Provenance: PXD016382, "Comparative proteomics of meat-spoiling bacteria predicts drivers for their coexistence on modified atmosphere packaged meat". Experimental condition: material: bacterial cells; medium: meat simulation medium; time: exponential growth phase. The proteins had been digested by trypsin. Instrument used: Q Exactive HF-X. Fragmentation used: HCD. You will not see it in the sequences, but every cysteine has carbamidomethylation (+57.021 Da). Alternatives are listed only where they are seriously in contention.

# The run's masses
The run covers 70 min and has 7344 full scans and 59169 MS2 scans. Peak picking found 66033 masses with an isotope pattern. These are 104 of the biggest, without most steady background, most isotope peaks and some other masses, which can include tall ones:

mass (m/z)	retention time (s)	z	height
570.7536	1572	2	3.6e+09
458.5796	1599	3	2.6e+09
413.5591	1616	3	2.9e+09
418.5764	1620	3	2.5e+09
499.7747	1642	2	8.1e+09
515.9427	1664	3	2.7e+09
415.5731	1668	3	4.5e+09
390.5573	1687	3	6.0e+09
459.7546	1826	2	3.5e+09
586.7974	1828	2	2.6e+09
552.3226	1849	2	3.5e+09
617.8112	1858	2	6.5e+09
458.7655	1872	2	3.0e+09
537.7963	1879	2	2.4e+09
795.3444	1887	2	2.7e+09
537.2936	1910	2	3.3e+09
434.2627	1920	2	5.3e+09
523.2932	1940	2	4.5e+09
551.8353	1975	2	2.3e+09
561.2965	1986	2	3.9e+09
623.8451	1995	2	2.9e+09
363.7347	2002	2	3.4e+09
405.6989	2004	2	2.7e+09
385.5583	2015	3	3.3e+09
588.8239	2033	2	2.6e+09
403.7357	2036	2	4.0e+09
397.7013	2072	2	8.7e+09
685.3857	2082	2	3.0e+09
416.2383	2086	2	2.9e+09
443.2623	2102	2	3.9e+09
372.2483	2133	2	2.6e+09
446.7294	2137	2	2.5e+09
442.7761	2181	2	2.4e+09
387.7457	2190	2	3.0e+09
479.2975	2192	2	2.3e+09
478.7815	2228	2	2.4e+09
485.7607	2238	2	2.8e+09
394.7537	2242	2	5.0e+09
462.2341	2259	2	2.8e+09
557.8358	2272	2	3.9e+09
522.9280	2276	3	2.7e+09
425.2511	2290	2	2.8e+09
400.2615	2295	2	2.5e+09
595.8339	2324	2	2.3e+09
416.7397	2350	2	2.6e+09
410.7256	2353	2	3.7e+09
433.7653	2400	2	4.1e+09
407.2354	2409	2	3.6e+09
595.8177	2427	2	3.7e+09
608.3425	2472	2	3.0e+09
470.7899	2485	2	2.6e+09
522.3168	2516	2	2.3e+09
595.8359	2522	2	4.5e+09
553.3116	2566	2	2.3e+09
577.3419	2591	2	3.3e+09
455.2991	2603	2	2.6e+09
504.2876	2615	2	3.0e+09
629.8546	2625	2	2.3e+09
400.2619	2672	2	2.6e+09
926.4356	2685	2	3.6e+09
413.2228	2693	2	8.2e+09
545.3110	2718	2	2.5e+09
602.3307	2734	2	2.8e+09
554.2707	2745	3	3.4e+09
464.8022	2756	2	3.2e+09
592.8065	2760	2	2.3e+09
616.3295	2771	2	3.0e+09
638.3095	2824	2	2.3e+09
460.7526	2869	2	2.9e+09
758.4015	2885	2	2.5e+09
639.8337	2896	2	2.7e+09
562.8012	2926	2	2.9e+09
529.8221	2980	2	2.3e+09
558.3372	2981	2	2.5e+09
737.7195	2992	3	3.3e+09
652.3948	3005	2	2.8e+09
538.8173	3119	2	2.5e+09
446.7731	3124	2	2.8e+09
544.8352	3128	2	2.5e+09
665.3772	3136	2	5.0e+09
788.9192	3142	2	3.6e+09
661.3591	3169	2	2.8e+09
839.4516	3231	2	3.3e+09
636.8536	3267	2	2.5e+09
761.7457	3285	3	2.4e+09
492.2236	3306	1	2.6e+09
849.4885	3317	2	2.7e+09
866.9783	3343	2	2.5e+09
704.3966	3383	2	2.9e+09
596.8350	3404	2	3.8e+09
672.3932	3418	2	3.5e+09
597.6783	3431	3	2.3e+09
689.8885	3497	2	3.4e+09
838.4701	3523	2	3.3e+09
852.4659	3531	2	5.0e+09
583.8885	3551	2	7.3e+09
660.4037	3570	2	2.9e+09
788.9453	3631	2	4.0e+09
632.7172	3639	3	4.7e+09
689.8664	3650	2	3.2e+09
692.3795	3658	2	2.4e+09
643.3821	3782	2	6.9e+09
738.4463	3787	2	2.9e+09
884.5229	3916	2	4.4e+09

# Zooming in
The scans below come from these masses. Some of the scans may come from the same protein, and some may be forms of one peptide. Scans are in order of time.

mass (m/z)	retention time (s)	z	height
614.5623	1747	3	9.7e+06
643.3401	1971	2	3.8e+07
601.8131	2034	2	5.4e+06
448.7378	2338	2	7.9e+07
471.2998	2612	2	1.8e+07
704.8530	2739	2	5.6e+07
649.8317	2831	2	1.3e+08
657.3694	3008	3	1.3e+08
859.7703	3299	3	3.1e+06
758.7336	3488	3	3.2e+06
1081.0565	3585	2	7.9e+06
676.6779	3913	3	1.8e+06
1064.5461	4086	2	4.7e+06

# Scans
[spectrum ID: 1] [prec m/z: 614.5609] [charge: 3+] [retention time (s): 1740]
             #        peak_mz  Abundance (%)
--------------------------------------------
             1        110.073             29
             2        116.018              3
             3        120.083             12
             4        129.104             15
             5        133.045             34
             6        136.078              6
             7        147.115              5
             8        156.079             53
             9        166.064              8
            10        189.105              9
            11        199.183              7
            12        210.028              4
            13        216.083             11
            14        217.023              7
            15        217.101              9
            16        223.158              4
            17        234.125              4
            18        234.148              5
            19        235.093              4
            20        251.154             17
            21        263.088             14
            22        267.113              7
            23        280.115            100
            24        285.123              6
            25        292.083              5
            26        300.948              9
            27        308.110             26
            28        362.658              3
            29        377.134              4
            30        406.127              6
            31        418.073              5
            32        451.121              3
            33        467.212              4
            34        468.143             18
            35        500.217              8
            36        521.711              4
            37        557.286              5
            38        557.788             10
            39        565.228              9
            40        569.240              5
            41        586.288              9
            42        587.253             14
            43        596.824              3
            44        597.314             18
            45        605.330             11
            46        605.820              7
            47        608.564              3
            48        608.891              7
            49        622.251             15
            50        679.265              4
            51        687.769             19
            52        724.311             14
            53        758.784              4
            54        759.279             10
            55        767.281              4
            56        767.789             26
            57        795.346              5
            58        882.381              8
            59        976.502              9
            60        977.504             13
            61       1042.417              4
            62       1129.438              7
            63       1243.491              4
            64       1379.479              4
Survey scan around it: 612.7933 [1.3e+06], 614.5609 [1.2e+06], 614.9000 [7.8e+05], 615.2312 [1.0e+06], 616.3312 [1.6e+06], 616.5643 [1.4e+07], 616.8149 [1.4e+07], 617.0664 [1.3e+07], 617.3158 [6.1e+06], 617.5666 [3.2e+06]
Explained peaks: 156.079 y(1) +H, 285.123 y(2) +E, 500.217 y(4) +SQ, 587.253 y(5) +S, 724.311 y(6) +H, 362.658 y(6)++, 795.346 y(7) +A, 882.381 y(8) +S, 1042.417 y(9) +C, 521.711 y(9)++, 1129.438 y(10) +S, 565.228 y(10)++, 1243.491 y(11) +N, 622.251 y(11)++, 687.769 y(12)++ +M, 767.789 y(13)++ +C, 308.110 b(2) +CF, 468.143 b(3) +C, 267.113 y(2)-H2O, 569.240 y(5)-H2O, 758.784 y(13)-H2O++, 759.279 y(13)-NH3++, 133.045 a(1), 280.115 a(2), 608.564 precursor-H2O+++, 608.891 precursor-NH3+++, 292.083 internal CM, 406.127 internal CMN, 110.073 H immonium, 120.083 F immonium
Candidates, best first:
* CFCMNSCSAHSSQEH	0.99
Protein: Zn(II) transporter (ATP-binding protein) (znuC, A0A2X0PVK5)

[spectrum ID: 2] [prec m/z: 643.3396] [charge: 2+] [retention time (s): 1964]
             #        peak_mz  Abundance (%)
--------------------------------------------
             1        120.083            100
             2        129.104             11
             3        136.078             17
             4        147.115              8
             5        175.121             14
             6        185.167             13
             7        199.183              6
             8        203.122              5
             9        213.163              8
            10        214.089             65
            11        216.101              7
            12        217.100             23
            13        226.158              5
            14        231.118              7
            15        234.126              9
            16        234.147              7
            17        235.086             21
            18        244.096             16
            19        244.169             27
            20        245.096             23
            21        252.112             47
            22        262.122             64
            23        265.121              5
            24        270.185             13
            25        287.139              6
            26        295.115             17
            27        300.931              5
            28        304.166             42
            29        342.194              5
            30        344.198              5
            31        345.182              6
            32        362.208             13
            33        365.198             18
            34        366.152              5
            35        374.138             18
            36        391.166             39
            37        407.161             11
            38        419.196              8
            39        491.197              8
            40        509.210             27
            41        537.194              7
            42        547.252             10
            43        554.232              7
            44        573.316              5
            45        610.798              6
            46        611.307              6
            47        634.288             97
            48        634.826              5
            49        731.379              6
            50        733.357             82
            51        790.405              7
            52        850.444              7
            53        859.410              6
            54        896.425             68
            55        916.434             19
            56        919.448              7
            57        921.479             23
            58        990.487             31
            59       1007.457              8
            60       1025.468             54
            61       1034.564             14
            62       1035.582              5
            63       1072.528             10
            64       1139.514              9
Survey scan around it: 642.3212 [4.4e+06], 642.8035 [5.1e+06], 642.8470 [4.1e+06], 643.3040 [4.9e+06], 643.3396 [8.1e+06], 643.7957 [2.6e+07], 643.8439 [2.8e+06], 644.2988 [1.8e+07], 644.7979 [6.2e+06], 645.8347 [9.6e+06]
Explained peaks: 147.115 y(1) +K, 244.169 y(2) +P, 850.444 y(7), 921.479 y(8) +A, 1034.564 y(9) +I, 252.112 b(2) +NH, 365.198 b(3) +I, 129.104 y(1)-H2O, 226.158 y(2)-H2O, 235.086 b(2)-NH3, 634.826 precursor-NH3++, 407.161 internal ENY, 136.078 Y immonium
Candidates, best first:
* NHIASIENYPK	0.99
Protein: Adenine phosphoribosyltransferase (apt, A0A1D2L5C2)

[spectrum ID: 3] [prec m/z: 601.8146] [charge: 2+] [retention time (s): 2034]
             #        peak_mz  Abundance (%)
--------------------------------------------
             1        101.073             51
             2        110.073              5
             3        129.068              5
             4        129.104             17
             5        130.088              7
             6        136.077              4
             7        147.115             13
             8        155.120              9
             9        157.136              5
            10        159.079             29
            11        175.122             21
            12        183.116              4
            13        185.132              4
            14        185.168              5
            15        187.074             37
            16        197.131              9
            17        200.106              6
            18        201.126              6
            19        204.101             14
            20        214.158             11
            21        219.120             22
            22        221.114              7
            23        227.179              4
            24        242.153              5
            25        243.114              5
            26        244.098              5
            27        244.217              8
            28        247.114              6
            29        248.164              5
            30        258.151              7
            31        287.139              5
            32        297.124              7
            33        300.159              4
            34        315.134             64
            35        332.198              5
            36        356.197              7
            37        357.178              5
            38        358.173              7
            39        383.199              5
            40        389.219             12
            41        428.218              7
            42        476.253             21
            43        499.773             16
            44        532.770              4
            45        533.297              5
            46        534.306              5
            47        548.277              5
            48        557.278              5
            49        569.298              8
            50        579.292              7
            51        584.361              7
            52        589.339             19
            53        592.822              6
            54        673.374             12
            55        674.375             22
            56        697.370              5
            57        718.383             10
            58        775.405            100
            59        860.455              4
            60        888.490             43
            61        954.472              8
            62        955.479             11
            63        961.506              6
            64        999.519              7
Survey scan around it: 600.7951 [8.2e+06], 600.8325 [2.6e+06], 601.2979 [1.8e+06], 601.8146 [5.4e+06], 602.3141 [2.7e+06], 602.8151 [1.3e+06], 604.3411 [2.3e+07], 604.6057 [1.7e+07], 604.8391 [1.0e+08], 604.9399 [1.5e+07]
Explained peaks: 147.115 y(1) +K, 332.198 y(3) +GQ, 389.219 y(4) +G, 476.253 y(5) +S, 589.339 y(6) +L, 718.383 y(7) +E, 775.405 y(8) +G, 888.490 y(9) +I, 187.074 b(2) +DA, 315.134 b(3) +Q, 428.218 b(4) +I, 129.104 y(1)-H2O, 130.088 y(1)-NH3, 258.151 y(2)-NH3, 999.519 y(10)-NH3, 499.773 y(10)-H2O++, 297.124 b(3)-H2O, 159.079 a(2), 287.139 a(3), 183.116 internal LS-H2O, 200.106 internal AQ, 201.126 internal LS, 214.158 internal QI-CO, 242.153 internal QI, 243.114 internal GGQ, 300.159 internal IGE, 101.073 Q immonium
Candidates, best first:
* DAQIGELSGGQK	0.99
Protein: Zn(II) transporter (ATP-binding protein) (znuC, A0A2X0PVK5)

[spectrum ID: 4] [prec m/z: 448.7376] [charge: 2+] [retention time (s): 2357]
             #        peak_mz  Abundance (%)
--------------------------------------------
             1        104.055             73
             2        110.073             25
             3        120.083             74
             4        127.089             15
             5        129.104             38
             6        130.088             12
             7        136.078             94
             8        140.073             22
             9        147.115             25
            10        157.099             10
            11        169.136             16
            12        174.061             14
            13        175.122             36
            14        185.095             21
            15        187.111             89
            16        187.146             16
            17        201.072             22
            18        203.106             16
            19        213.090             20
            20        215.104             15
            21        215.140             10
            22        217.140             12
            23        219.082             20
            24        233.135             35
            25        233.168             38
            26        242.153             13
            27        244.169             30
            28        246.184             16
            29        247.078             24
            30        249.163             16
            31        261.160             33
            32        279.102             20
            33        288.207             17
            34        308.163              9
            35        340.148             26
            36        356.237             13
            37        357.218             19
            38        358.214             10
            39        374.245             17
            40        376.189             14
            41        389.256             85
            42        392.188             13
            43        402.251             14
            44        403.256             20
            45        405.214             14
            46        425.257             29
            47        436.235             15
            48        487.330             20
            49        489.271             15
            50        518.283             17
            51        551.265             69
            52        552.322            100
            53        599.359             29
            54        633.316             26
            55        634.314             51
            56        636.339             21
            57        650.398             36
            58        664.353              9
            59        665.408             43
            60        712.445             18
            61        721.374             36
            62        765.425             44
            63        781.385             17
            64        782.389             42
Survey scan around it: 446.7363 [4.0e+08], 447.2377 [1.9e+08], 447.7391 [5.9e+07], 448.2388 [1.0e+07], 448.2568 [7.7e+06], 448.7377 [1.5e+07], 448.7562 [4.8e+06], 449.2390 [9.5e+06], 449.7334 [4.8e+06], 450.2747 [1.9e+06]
Explained peaks: 147.115 y(1) +K, 246.184 y(2) +V, 374.245 y(3) +Q, 487.330 y(4) +I, 244.169 y(4)++, 650.398 y(5) +Y, 765.425 y(6) +D, 247.078 b(2) +MD, 129.104 y(1)-H2O, 130.088 y(1)-NH3, 356.237 y(3)-H2O, 357.218 y(3)-NH3, 219.082 a(2), 392.188 internal DYI, 104.055 M immonium, 136.078 Y immonium
Candidates, best first:
* MDYIQVK	0.95
Protein: Zn(II) transporter (ATP-binding protein) (znuC, A0A2X0PVK5)

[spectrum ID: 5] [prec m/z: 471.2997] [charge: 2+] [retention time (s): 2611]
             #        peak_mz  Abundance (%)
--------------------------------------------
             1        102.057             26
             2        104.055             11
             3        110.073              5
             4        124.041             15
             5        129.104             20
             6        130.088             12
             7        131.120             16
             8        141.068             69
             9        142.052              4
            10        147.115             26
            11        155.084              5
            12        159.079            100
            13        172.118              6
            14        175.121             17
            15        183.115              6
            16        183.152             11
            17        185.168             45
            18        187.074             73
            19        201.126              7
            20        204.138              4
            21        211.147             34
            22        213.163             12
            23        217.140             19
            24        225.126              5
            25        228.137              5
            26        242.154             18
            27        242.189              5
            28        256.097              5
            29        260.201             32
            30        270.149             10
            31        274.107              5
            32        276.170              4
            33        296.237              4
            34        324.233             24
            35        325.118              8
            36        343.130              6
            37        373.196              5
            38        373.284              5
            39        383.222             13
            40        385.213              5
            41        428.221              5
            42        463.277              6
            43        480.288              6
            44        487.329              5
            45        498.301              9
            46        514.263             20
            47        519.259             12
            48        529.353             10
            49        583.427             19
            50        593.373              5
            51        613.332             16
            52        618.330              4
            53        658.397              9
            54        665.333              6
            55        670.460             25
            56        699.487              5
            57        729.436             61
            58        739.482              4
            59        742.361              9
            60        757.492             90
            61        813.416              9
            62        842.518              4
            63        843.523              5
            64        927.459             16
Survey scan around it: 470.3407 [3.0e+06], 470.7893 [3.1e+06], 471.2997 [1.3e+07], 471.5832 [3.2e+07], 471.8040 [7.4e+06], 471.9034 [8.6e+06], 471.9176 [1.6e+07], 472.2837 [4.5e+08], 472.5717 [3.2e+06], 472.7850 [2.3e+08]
Explained peaks: 175.121 y(1) +R, 529.353 y(4) +IQI, 658.397 y(5) +E, 729.436 y(6) +A, 842.518 y(7) +I, 213.163 b(2) +VI, 185.168 a(2), 102.057 E immonium, 843.523 y(7) 13C
Candidates, best first:
* VIAEIQIR	0.90
Protein: GTP diphosphokinase (relP, A0A1D2LK92)

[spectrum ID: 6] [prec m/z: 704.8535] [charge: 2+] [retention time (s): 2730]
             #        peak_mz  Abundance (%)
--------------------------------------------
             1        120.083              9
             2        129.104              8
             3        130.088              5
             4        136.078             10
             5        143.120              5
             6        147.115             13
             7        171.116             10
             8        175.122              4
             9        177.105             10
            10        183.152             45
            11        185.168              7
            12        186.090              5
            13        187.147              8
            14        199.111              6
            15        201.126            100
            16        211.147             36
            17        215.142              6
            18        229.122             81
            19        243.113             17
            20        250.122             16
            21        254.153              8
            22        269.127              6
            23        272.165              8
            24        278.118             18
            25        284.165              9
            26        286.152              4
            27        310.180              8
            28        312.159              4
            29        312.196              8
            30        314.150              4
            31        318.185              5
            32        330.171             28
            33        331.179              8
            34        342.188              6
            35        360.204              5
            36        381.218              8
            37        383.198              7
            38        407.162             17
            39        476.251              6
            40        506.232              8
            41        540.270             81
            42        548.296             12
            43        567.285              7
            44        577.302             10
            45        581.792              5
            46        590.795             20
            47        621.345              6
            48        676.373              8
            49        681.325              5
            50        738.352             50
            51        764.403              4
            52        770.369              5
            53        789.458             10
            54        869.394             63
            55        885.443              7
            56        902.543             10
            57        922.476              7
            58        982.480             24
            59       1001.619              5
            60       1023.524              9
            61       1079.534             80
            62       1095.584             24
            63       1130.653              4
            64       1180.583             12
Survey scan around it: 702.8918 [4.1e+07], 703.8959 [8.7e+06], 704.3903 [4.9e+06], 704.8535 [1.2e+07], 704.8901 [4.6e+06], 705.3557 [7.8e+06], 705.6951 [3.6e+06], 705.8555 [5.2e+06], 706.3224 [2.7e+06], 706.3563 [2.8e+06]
Explained peaks: 147.115 y(1) +K, 310.180 y(2) +Y, 381.218 y(3) +A, 567.285 y(5) +GE, 681.325 y(6) +N, 738.352 y(7) +G, 869.394 y(8) +M, 982.480 y(9) +L, 1079.534 y(10) +P, 540.270 y(10)++, 1180.583 y(11) +T, 590.795 y(11)++, 229.122 b(2) +DI, 330.171 b(3) +T, 129.104 y(1)-H2O, 130.088 y(1)-NH3, 581.792 y(11)-H2O++, 312.159 b(3)-H2O, 201.126 a(2), 171.116 internal TP-CO, 183.152 internal PL-CO, 187.147 internal IT-CO, 199.111 internal TP, 211.147 internal PL, 215.142 internal IT, 312.196 internal ITP, 342.188 internal PLM, 136.078 Y immonium
Candidates, best first:
* DITPLMGNGEAYK	0.99
Protein: Adenine phosphoribosyltransferase (apt, A0A1D2L5C2)

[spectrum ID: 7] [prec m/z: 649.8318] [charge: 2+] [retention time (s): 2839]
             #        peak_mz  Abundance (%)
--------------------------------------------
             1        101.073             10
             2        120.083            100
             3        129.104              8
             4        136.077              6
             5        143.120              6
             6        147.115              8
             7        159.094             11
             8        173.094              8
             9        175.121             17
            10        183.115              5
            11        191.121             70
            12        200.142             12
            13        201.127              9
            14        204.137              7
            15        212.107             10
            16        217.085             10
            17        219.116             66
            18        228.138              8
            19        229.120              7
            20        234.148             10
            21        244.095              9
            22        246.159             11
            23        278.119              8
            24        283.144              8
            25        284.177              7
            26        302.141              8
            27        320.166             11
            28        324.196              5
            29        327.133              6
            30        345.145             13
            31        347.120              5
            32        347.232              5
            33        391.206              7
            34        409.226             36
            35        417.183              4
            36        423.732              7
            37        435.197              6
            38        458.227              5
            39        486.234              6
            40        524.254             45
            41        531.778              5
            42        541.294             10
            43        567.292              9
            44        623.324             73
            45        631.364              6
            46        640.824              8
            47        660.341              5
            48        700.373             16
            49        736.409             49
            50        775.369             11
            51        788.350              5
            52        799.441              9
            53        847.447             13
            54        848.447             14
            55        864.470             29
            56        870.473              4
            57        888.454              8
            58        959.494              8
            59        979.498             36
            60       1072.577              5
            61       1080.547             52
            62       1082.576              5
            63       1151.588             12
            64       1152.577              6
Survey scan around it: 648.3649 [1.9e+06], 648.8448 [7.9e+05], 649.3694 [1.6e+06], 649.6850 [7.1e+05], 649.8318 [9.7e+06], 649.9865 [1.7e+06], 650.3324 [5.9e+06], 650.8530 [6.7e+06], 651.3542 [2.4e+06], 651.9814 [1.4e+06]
Explained peaks: 175.121 y(1) +R, 246.159 y(2) +A, 409.226 y(3) +Y, 524.254 y(4) +D, 623.324 y(5) +V, 736.409 y(6) +L, 864.470 y(7) +Q, 979.498 y(8) +D, 1080.547 y(9) +T, 1151.588 y(10) +A, 219.116 b(2) +FA, 320.166 b(3) +T, 435.197 b(4) +D, 847.447 y(7)-NH3, 423.732 y(7)-H2O++, 531.778 y(9)-H2O++, 567.292 y(10)-H2O++, 417.183 b(4)-H2O, 191.121 a(2), 640.824 precursor-H2O++, 173.094 internal AT, 217.085 internal TD, 244.095 internal DQ, 327.133 internal TDQ-H2O, 345.145 internal TDQ, 458.227 internal TDQL, 101.073 Q immonium, 120.083 F immonium, 136.077 Y immonium, 848.447 y(7)-NH3 13C
Candidates, best first:
* FATDQLVDYAR	0.99
Protein: Adenine phosphoribosyltransferase (apt, A0A1D2L5C2)

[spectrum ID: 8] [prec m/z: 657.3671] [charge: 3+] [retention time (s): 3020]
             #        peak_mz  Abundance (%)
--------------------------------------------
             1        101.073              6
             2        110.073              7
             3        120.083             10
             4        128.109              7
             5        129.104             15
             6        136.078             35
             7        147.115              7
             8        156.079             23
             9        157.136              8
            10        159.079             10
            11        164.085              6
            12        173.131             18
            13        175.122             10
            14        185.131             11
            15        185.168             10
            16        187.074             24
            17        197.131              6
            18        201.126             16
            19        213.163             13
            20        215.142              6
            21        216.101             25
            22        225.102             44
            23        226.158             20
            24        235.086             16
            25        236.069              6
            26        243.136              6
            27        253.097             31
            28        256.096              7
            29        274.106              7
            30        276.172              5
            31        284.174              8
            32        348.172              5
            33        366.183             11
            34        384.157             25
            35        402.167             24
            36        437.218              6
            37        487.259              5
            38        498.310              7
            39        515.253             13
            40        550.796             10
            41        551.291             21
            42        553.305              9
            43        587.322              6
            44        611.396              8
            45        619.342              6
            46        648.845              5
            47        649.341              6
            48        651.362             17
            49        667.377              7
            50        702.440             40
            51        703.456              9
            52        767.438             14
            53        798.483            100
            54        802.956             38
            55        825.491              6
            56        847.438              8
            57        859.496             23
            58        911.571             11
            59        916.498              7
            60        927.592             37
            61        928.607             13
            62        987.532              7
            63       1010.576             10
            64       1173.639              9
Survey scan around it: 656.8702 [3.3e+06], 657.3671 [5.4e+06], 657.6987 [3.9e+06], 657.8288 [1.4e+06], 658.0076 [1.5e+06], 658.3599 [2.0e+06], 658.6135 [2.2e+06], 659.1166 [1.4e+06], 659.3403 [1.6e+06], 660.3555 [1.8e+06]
Explained peaks: 175.122 y(1) +R, 702.440 y(6), 927.592 y(8) +PK, 667.377 y(11)++ +ENY, 767.438 y(13)++ +SI, 802.956 y(14)++ +A, 859.496 y(15)++ +I, 253.097 b(2) +N[Deamidated]H, 366.183 b(3) +I, 437.218 b(4) +A, 235.086 b(2)-H2O, 236.069 b(2)-NH3, 348.172 b(3)-H2O, 225.102 a(2), 651.362 precursor-H2O+++, 110.073 H immonium, 120.083 F immonium, 136.078 Y immonium
Candidates, best first:
* N[Deamidated]HIASIENYPKPGIIFR	0.90
Protein: Adenine phosphoribosyltransferase (apt, A0A1D2L5C2)

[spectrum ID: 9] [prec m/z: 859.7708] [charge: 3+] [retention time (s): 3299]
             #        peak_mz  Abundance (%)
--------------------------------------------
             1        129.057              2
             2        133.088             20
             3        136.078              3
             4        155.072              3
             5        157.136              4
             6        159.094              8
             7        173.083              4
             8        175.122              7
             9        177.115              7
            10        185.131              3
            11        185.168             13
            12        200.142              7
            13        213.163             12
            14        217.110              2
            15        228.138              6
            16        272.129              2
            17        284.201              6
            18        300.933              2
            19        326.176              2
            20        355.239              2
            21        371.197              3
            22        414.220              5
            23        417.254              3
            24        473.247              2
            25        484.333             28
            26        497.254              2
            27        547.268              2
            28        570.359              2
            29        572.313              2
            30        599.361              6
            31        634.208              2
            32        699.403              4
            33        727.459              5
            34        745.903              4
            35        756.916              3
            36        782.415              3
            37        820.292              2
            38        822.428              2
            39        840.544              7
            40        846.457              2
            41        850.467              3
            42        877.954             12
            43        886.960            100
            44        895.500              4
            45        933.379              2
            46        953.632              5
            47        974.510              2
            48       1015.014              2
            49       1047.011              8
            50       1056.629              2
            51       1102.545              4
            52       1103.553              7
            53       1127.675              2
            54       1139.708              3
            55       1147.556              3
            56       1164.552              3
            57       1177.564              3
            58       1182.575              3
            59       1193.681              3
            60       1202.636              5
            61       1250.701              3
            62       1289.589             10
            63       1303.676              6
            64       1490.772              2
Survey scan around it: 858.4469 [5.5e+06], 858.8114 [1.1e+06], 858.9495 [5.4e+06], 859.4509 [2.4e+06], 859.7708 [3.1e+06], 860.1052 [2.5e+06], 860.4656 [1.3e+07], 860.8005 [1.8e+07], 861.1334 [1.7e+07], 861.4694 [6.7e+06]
Explained peaks: 175.122 y(1) +R, 1164.552 y(10), 1047.011 y(18)++, 1182.575 y(21)++ +AAE, 213.163 b(2) +VL, 284.201 b(3) +A, 355.239 b(4) +A, 1015.014 y(18)-CH4SO++, 185.168 a(2)
Candidates, best first:
* VLAAEPDLFVLDEPTTGM[Oxidation]DKENR selected as M+1	0.70
Protein: Zn(II) transporter (ATP-binding protein) (znuC, A0A2X0PVK5), if the peptide is right

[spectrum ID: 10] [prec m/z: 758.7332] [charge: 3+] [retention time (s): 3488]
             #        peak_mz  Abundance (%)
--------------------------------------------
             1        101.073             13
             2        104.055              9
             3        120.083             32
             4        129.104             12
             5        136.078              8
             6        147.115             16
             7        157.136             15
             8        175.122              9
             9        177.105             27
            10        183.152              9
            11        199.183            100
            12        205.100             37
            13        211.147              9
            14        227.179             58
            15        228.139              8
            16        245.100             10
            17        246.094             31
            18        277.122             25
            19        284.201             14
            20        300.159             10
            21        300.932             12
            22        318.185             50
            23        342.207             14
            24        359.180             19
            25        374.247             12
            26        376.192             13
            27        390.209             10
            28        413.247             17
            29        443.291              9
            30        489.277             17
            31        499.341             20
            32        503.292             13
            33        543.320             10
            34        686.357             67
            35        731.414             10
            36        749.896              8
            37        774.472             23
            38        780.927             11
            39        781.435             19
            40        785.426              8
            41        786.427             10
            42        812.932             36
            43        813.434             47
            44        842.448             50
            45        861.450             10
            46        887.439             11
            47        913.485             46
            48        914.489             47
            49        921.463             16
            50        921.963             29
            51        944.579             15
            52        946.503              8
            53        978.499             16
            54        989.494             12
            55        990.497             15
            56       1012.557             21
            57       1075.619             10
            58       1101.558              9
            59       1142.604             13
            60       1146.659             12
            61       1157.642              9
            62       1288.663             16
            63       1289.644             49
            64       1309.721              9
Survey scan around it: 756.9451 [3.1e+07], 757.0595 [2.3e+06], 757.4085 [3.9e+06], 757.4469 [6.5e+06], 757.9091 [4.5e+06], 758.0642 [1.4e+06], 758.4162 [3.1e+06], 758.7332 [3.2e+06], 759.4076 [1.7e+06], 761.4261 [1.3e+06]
Explained peaks: 147.115 y(1) +K, 499.341 y(4) +PVR, 774.472 y(7) +GFA, 944.579 y(9) +GI, 1075.619 y(10) +M, 1146.659 y(11) +A, 1309.721 y(12) +Y, 812.932 y(15)++ +PM[Oxidation]A, 921.463 y(17)++ +GC, 205.100 b(2) +GF, 318.185 b(3) +I, 129.104 y(1)-H2O, 780.927 y(15)-CH4SO++, 177.105 a(2), 228.139 internal GIG, 284.201 internal IIG, 359.180 internal MGIG, 374.247 internal FII, 104.055 M immonium, 120.083 F immonium, 136.078 Y immonium, 781.435 y(15)-CH4SO++ 13C, 813.434 y(15)++ 13C, 921.963 y(17)++ 13C
Candidates, best first:
* GFIIGCPM[Oxidation]AYAMGIGFAPVRK selected as M+2	0.95
Protein: Adenine phosphoribosyltransferase (apt, A0A1D2L5C2)

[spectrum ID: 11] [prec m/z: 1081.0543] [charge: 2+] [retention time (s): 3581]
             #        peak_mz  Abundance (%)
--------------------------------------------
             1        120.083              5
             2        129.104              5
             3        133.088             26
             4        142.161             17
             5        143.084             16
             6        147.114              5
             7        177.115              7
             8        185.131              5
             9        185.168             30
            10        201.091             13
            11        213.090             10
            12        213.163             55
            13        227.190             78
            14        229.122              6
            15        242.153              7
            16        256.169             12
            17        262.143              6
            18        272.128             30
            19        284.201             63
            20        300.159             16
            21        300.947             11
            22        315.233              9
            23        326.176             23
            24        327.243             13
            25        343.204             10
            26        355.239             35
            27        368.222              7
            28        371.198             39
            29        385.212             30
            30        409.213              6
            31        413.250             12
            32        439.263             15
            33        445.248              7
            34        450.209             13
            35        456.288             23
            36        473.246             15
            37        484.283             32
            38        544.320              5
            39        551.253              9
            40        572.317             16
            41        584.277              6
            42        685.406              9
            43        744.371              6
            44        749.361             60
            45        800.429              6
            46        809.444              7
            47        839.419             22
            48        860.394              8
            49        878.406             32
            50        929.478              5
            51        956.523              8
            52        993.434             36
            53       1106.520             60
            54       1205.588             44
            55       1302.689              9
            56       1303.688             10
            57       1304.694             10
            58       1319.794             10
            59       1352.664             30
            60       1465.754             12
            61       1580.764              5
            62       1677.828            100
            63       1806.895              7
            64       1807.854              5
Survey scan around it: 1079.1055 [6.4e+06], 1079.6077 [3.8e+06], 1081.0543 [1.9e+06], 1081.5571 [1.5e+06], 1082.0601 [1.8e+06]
Explained peaks: 147.114 y(1) +K, 262.143 y(2) +D, 450.209 y(4) +GM, 551.253 y(5) +T, 749.361 y(7) +PT, 878.406 y(8) +E, 993.434 y(9) +D, 1106.520 y(10) +L, 1205.588 y(11) +V, 1352.664 y(12) +F, 1465.754 y(13) +L, 1580.764 y(14) +D, 1677.828 y(15) +P, 839.419 y(15)++, 213.163 b(2) +VL, 284.201 b(3) +A, 355.239 b(4) +A, 484.283 b(5) +E, 956.523 b(9), 129.104 y(1)-H2O, 860.394 y(8)-H2O, 185.168 a(2), 327.243 a(4), 456.288 a(5), 143.084 internal AA, 185.131 internal LA, 201.091 internal AE, 213.090 internal PD, 229.122 internal DL, 256.169 internal LAA, 272.128 internal AAE, 300.159 internal PTT, 326.176 internal PDL, 385.212 internal LAAE, 473.246 internal PDLF, 572.317 internal PDLFV, 685.406 internal PDLFVL, 120.083 F immonium
Candidates, best first:
* VLAAEPDLFVLDEPTTGMDK	0.99
Protein: Zn(II) transporter (ATP-binding protein) (znuC, A0A2X0PVK5)

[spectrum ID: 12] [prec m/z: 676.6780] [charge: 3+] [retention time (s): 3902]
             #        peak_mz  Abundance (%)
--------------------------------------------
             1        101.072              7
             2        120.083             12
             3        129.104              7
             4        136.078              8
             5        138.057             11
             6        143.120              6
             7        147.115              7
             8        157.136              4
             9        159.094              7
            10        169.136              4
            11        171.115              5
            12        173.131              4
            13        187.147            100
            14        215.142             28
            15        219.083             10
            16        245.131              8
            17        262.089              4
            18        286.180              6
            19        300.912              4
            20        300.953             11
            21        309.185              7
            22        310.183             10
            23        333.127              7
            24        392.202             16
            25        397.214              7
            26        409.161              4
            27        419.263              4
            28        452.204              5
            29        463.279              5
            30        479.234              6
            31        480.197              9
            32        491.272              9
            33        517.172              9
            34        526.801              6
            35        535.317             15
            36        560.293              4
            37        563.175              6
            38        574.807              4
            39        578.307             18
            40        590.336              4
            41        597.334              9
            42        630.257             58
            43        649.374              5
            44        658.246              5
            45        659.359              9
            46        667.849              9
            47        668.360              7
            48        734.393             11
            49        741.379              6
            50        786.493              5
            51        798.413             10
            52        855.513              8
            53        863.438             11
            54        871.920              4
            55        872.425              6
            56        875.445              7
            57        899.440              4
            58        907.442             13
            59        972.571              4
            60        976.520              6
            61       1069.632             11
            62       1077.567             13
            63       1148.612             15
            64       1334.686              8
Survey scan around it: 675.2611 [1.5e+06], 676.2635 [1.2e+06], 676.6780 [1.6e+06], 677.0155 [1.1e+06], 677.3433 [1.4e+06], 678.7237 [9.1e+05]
Explained peaks: 147.115 y(1) +K, 310.183 y(2) +Y, 397.214 y(3) +S, 597.334 y(5) +SL, 734.393 y(6) +H, 863.438 y(7) +E, 976.520 y(8) +I, 1077.567 y(9) +T, 1148.612 y(10) +A, 574.807 y(10)++, 1334.686 y(11) +W, 667.849 y(11)++, 741.379 y(12)++ +F, 798.413 y(13)++ +N, 871.920 y(14)++ +M[Oxidation], 907.442 y(15)++ +A, 215.142 b(2) +TL, 286.180 b(3) +A, 129.104 y(1)-H2O, 875.445 y(15)-CH4SO++, 187.147 a(2), 219.083 internal AM[Oxidation], 262.089 internal M[Oxidation]N, 333.127 internal AM[Oxidation]N, 409.161 internal M[Oxidation]NF, 480.197 internal AM[Oxidation]NF, 120.083 F immonium, 136.078 Y immonium, 159.094 W immonium, 872.425 y(14)++ 13C
Candidates, best first:
* TLAM[Oxidation]NFWATIEHSLSYK	0.99
Protein: GTP diphosphokinase (relP, A0A1D2LK92)

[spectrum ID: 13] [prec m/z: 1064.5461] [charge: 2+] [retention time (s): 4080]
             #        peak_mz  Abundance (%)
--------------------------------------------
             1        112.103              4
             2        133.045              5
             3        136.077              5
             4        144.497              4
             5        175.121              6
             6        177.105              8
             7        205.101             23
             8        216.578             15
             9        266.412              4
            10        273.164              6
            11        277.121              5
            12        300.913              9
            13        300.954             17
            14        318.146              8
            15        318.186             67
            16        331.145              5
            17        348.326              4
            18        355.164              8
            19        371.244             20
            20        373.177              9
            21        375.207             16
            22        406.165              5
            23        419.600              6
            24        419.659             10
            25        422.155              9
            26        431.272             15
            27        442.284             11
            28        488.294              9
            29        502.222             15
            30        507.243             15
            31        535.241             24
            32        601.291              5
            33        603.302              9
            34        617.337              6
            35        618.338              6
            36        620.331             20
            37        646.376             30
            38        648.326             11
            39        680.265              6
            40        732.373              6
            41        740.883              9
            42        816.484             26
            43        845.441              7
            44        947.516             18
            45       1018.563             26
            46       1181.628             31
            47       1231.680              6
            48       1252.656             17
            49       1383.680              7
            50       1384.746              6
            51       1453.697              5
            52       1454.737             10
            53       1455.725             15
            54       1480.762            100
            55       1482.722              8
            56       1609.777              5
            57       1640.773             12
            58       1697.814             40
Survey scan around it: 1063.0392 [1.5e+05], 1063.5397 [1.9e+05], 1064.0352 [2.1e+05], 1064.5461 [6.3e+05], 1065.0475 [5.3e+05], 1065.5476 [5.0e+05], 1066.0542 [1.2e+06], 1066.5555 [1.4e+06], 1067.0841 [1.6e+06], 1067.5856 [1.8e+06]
Explained peaks: 175.121 y(1) +R, 371.244 y(3) +PV, 442.284 y(4) +A, 646.376 y(6) +GF, 816.484 y(8) +GI, 947.516 y(9) +M, 1018.563 y(10) +A, 1181.628 y(11) +Y, 1252.656 y(12) +A, 1480.762 y(14) +PM, 740.883 y(14)++, 1697.814 y(16) +GC, 205.101 b(2) +GF, 318.186 b(3) +I, 431.272 b(4) +I, 488.294 b(5) +G, 648.326 b(6) +C, 1482.722 b(14), 732.373 y(14)-NH3++, 177.105 a(2), 620.331 a(6), 331.145 internal IGC, 375.207 internal GIGF, 133.045 C(cam) immonium, 136.077 Y immonium
Candidates, best first:
* GFIIGCPMAYAMGIGFAPVR	0.99
Protein: Adenine phosphoribosyltransferase (apt, A0A1D2L5C2)

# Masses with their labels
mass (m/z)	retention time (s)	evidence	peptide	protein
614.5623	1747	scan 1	CFCMNSCSAHSSQEH	znuC
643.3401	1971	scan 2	NHIASIENYPK	apt
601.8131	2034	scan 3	DAQIGELSGGQK	znuC
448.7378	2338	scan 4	MDYIQVK	znuC
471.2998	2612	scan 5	VIAEIQIR	relP
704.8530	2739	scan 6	DITPLMGNGEAYK	apt
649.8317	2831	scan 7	FATDQLVDYAR	apt
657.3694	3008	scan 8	N[Deamidated]HIASIENYPKPGIIFR	apt
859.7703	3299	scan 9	VLAAEPDLFVLDEPTTGM[Oxidation]DKENR selected as M+1 (uncertain)	znuC, if the peptide is right
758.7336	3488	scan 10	GFIIGCPM[Oxidation]AYAMGIGFAPVRK selected as M+2	apt
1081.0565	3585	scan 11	VLAAEPDLFVLDEPTTGMDK	znuC
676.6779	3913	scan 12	TLAM[Oxidation]NFWATIEHSLSYK	relP
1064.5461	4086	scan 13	GFIIGCPMAYAMGIGFAPVR	apt

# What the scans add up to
- Scans 1, 3, 4 and 11: 4 peptides of Zn(II) transporter (ATP-binding protein) (znuC, A0A2X0PVK5). These scans cover residues 2-8, 133-144, 152-171 and 222-236 of its 236 residues. Scan 9 may belong here too.
- Scans 2, 6, 7, 8, 10 and 13: 6 peptides of Adenine phosphoribosyltransferase (apt, A0A1D2L5C2). These scans cover residues 8-48 and 62-82 of its 173 residues.
- Scans 5 and 12: 2 peptides of GTP diphosphokinase (relP, A0A1D2LK92). These scans cover residues 135-159 of its 216 residues.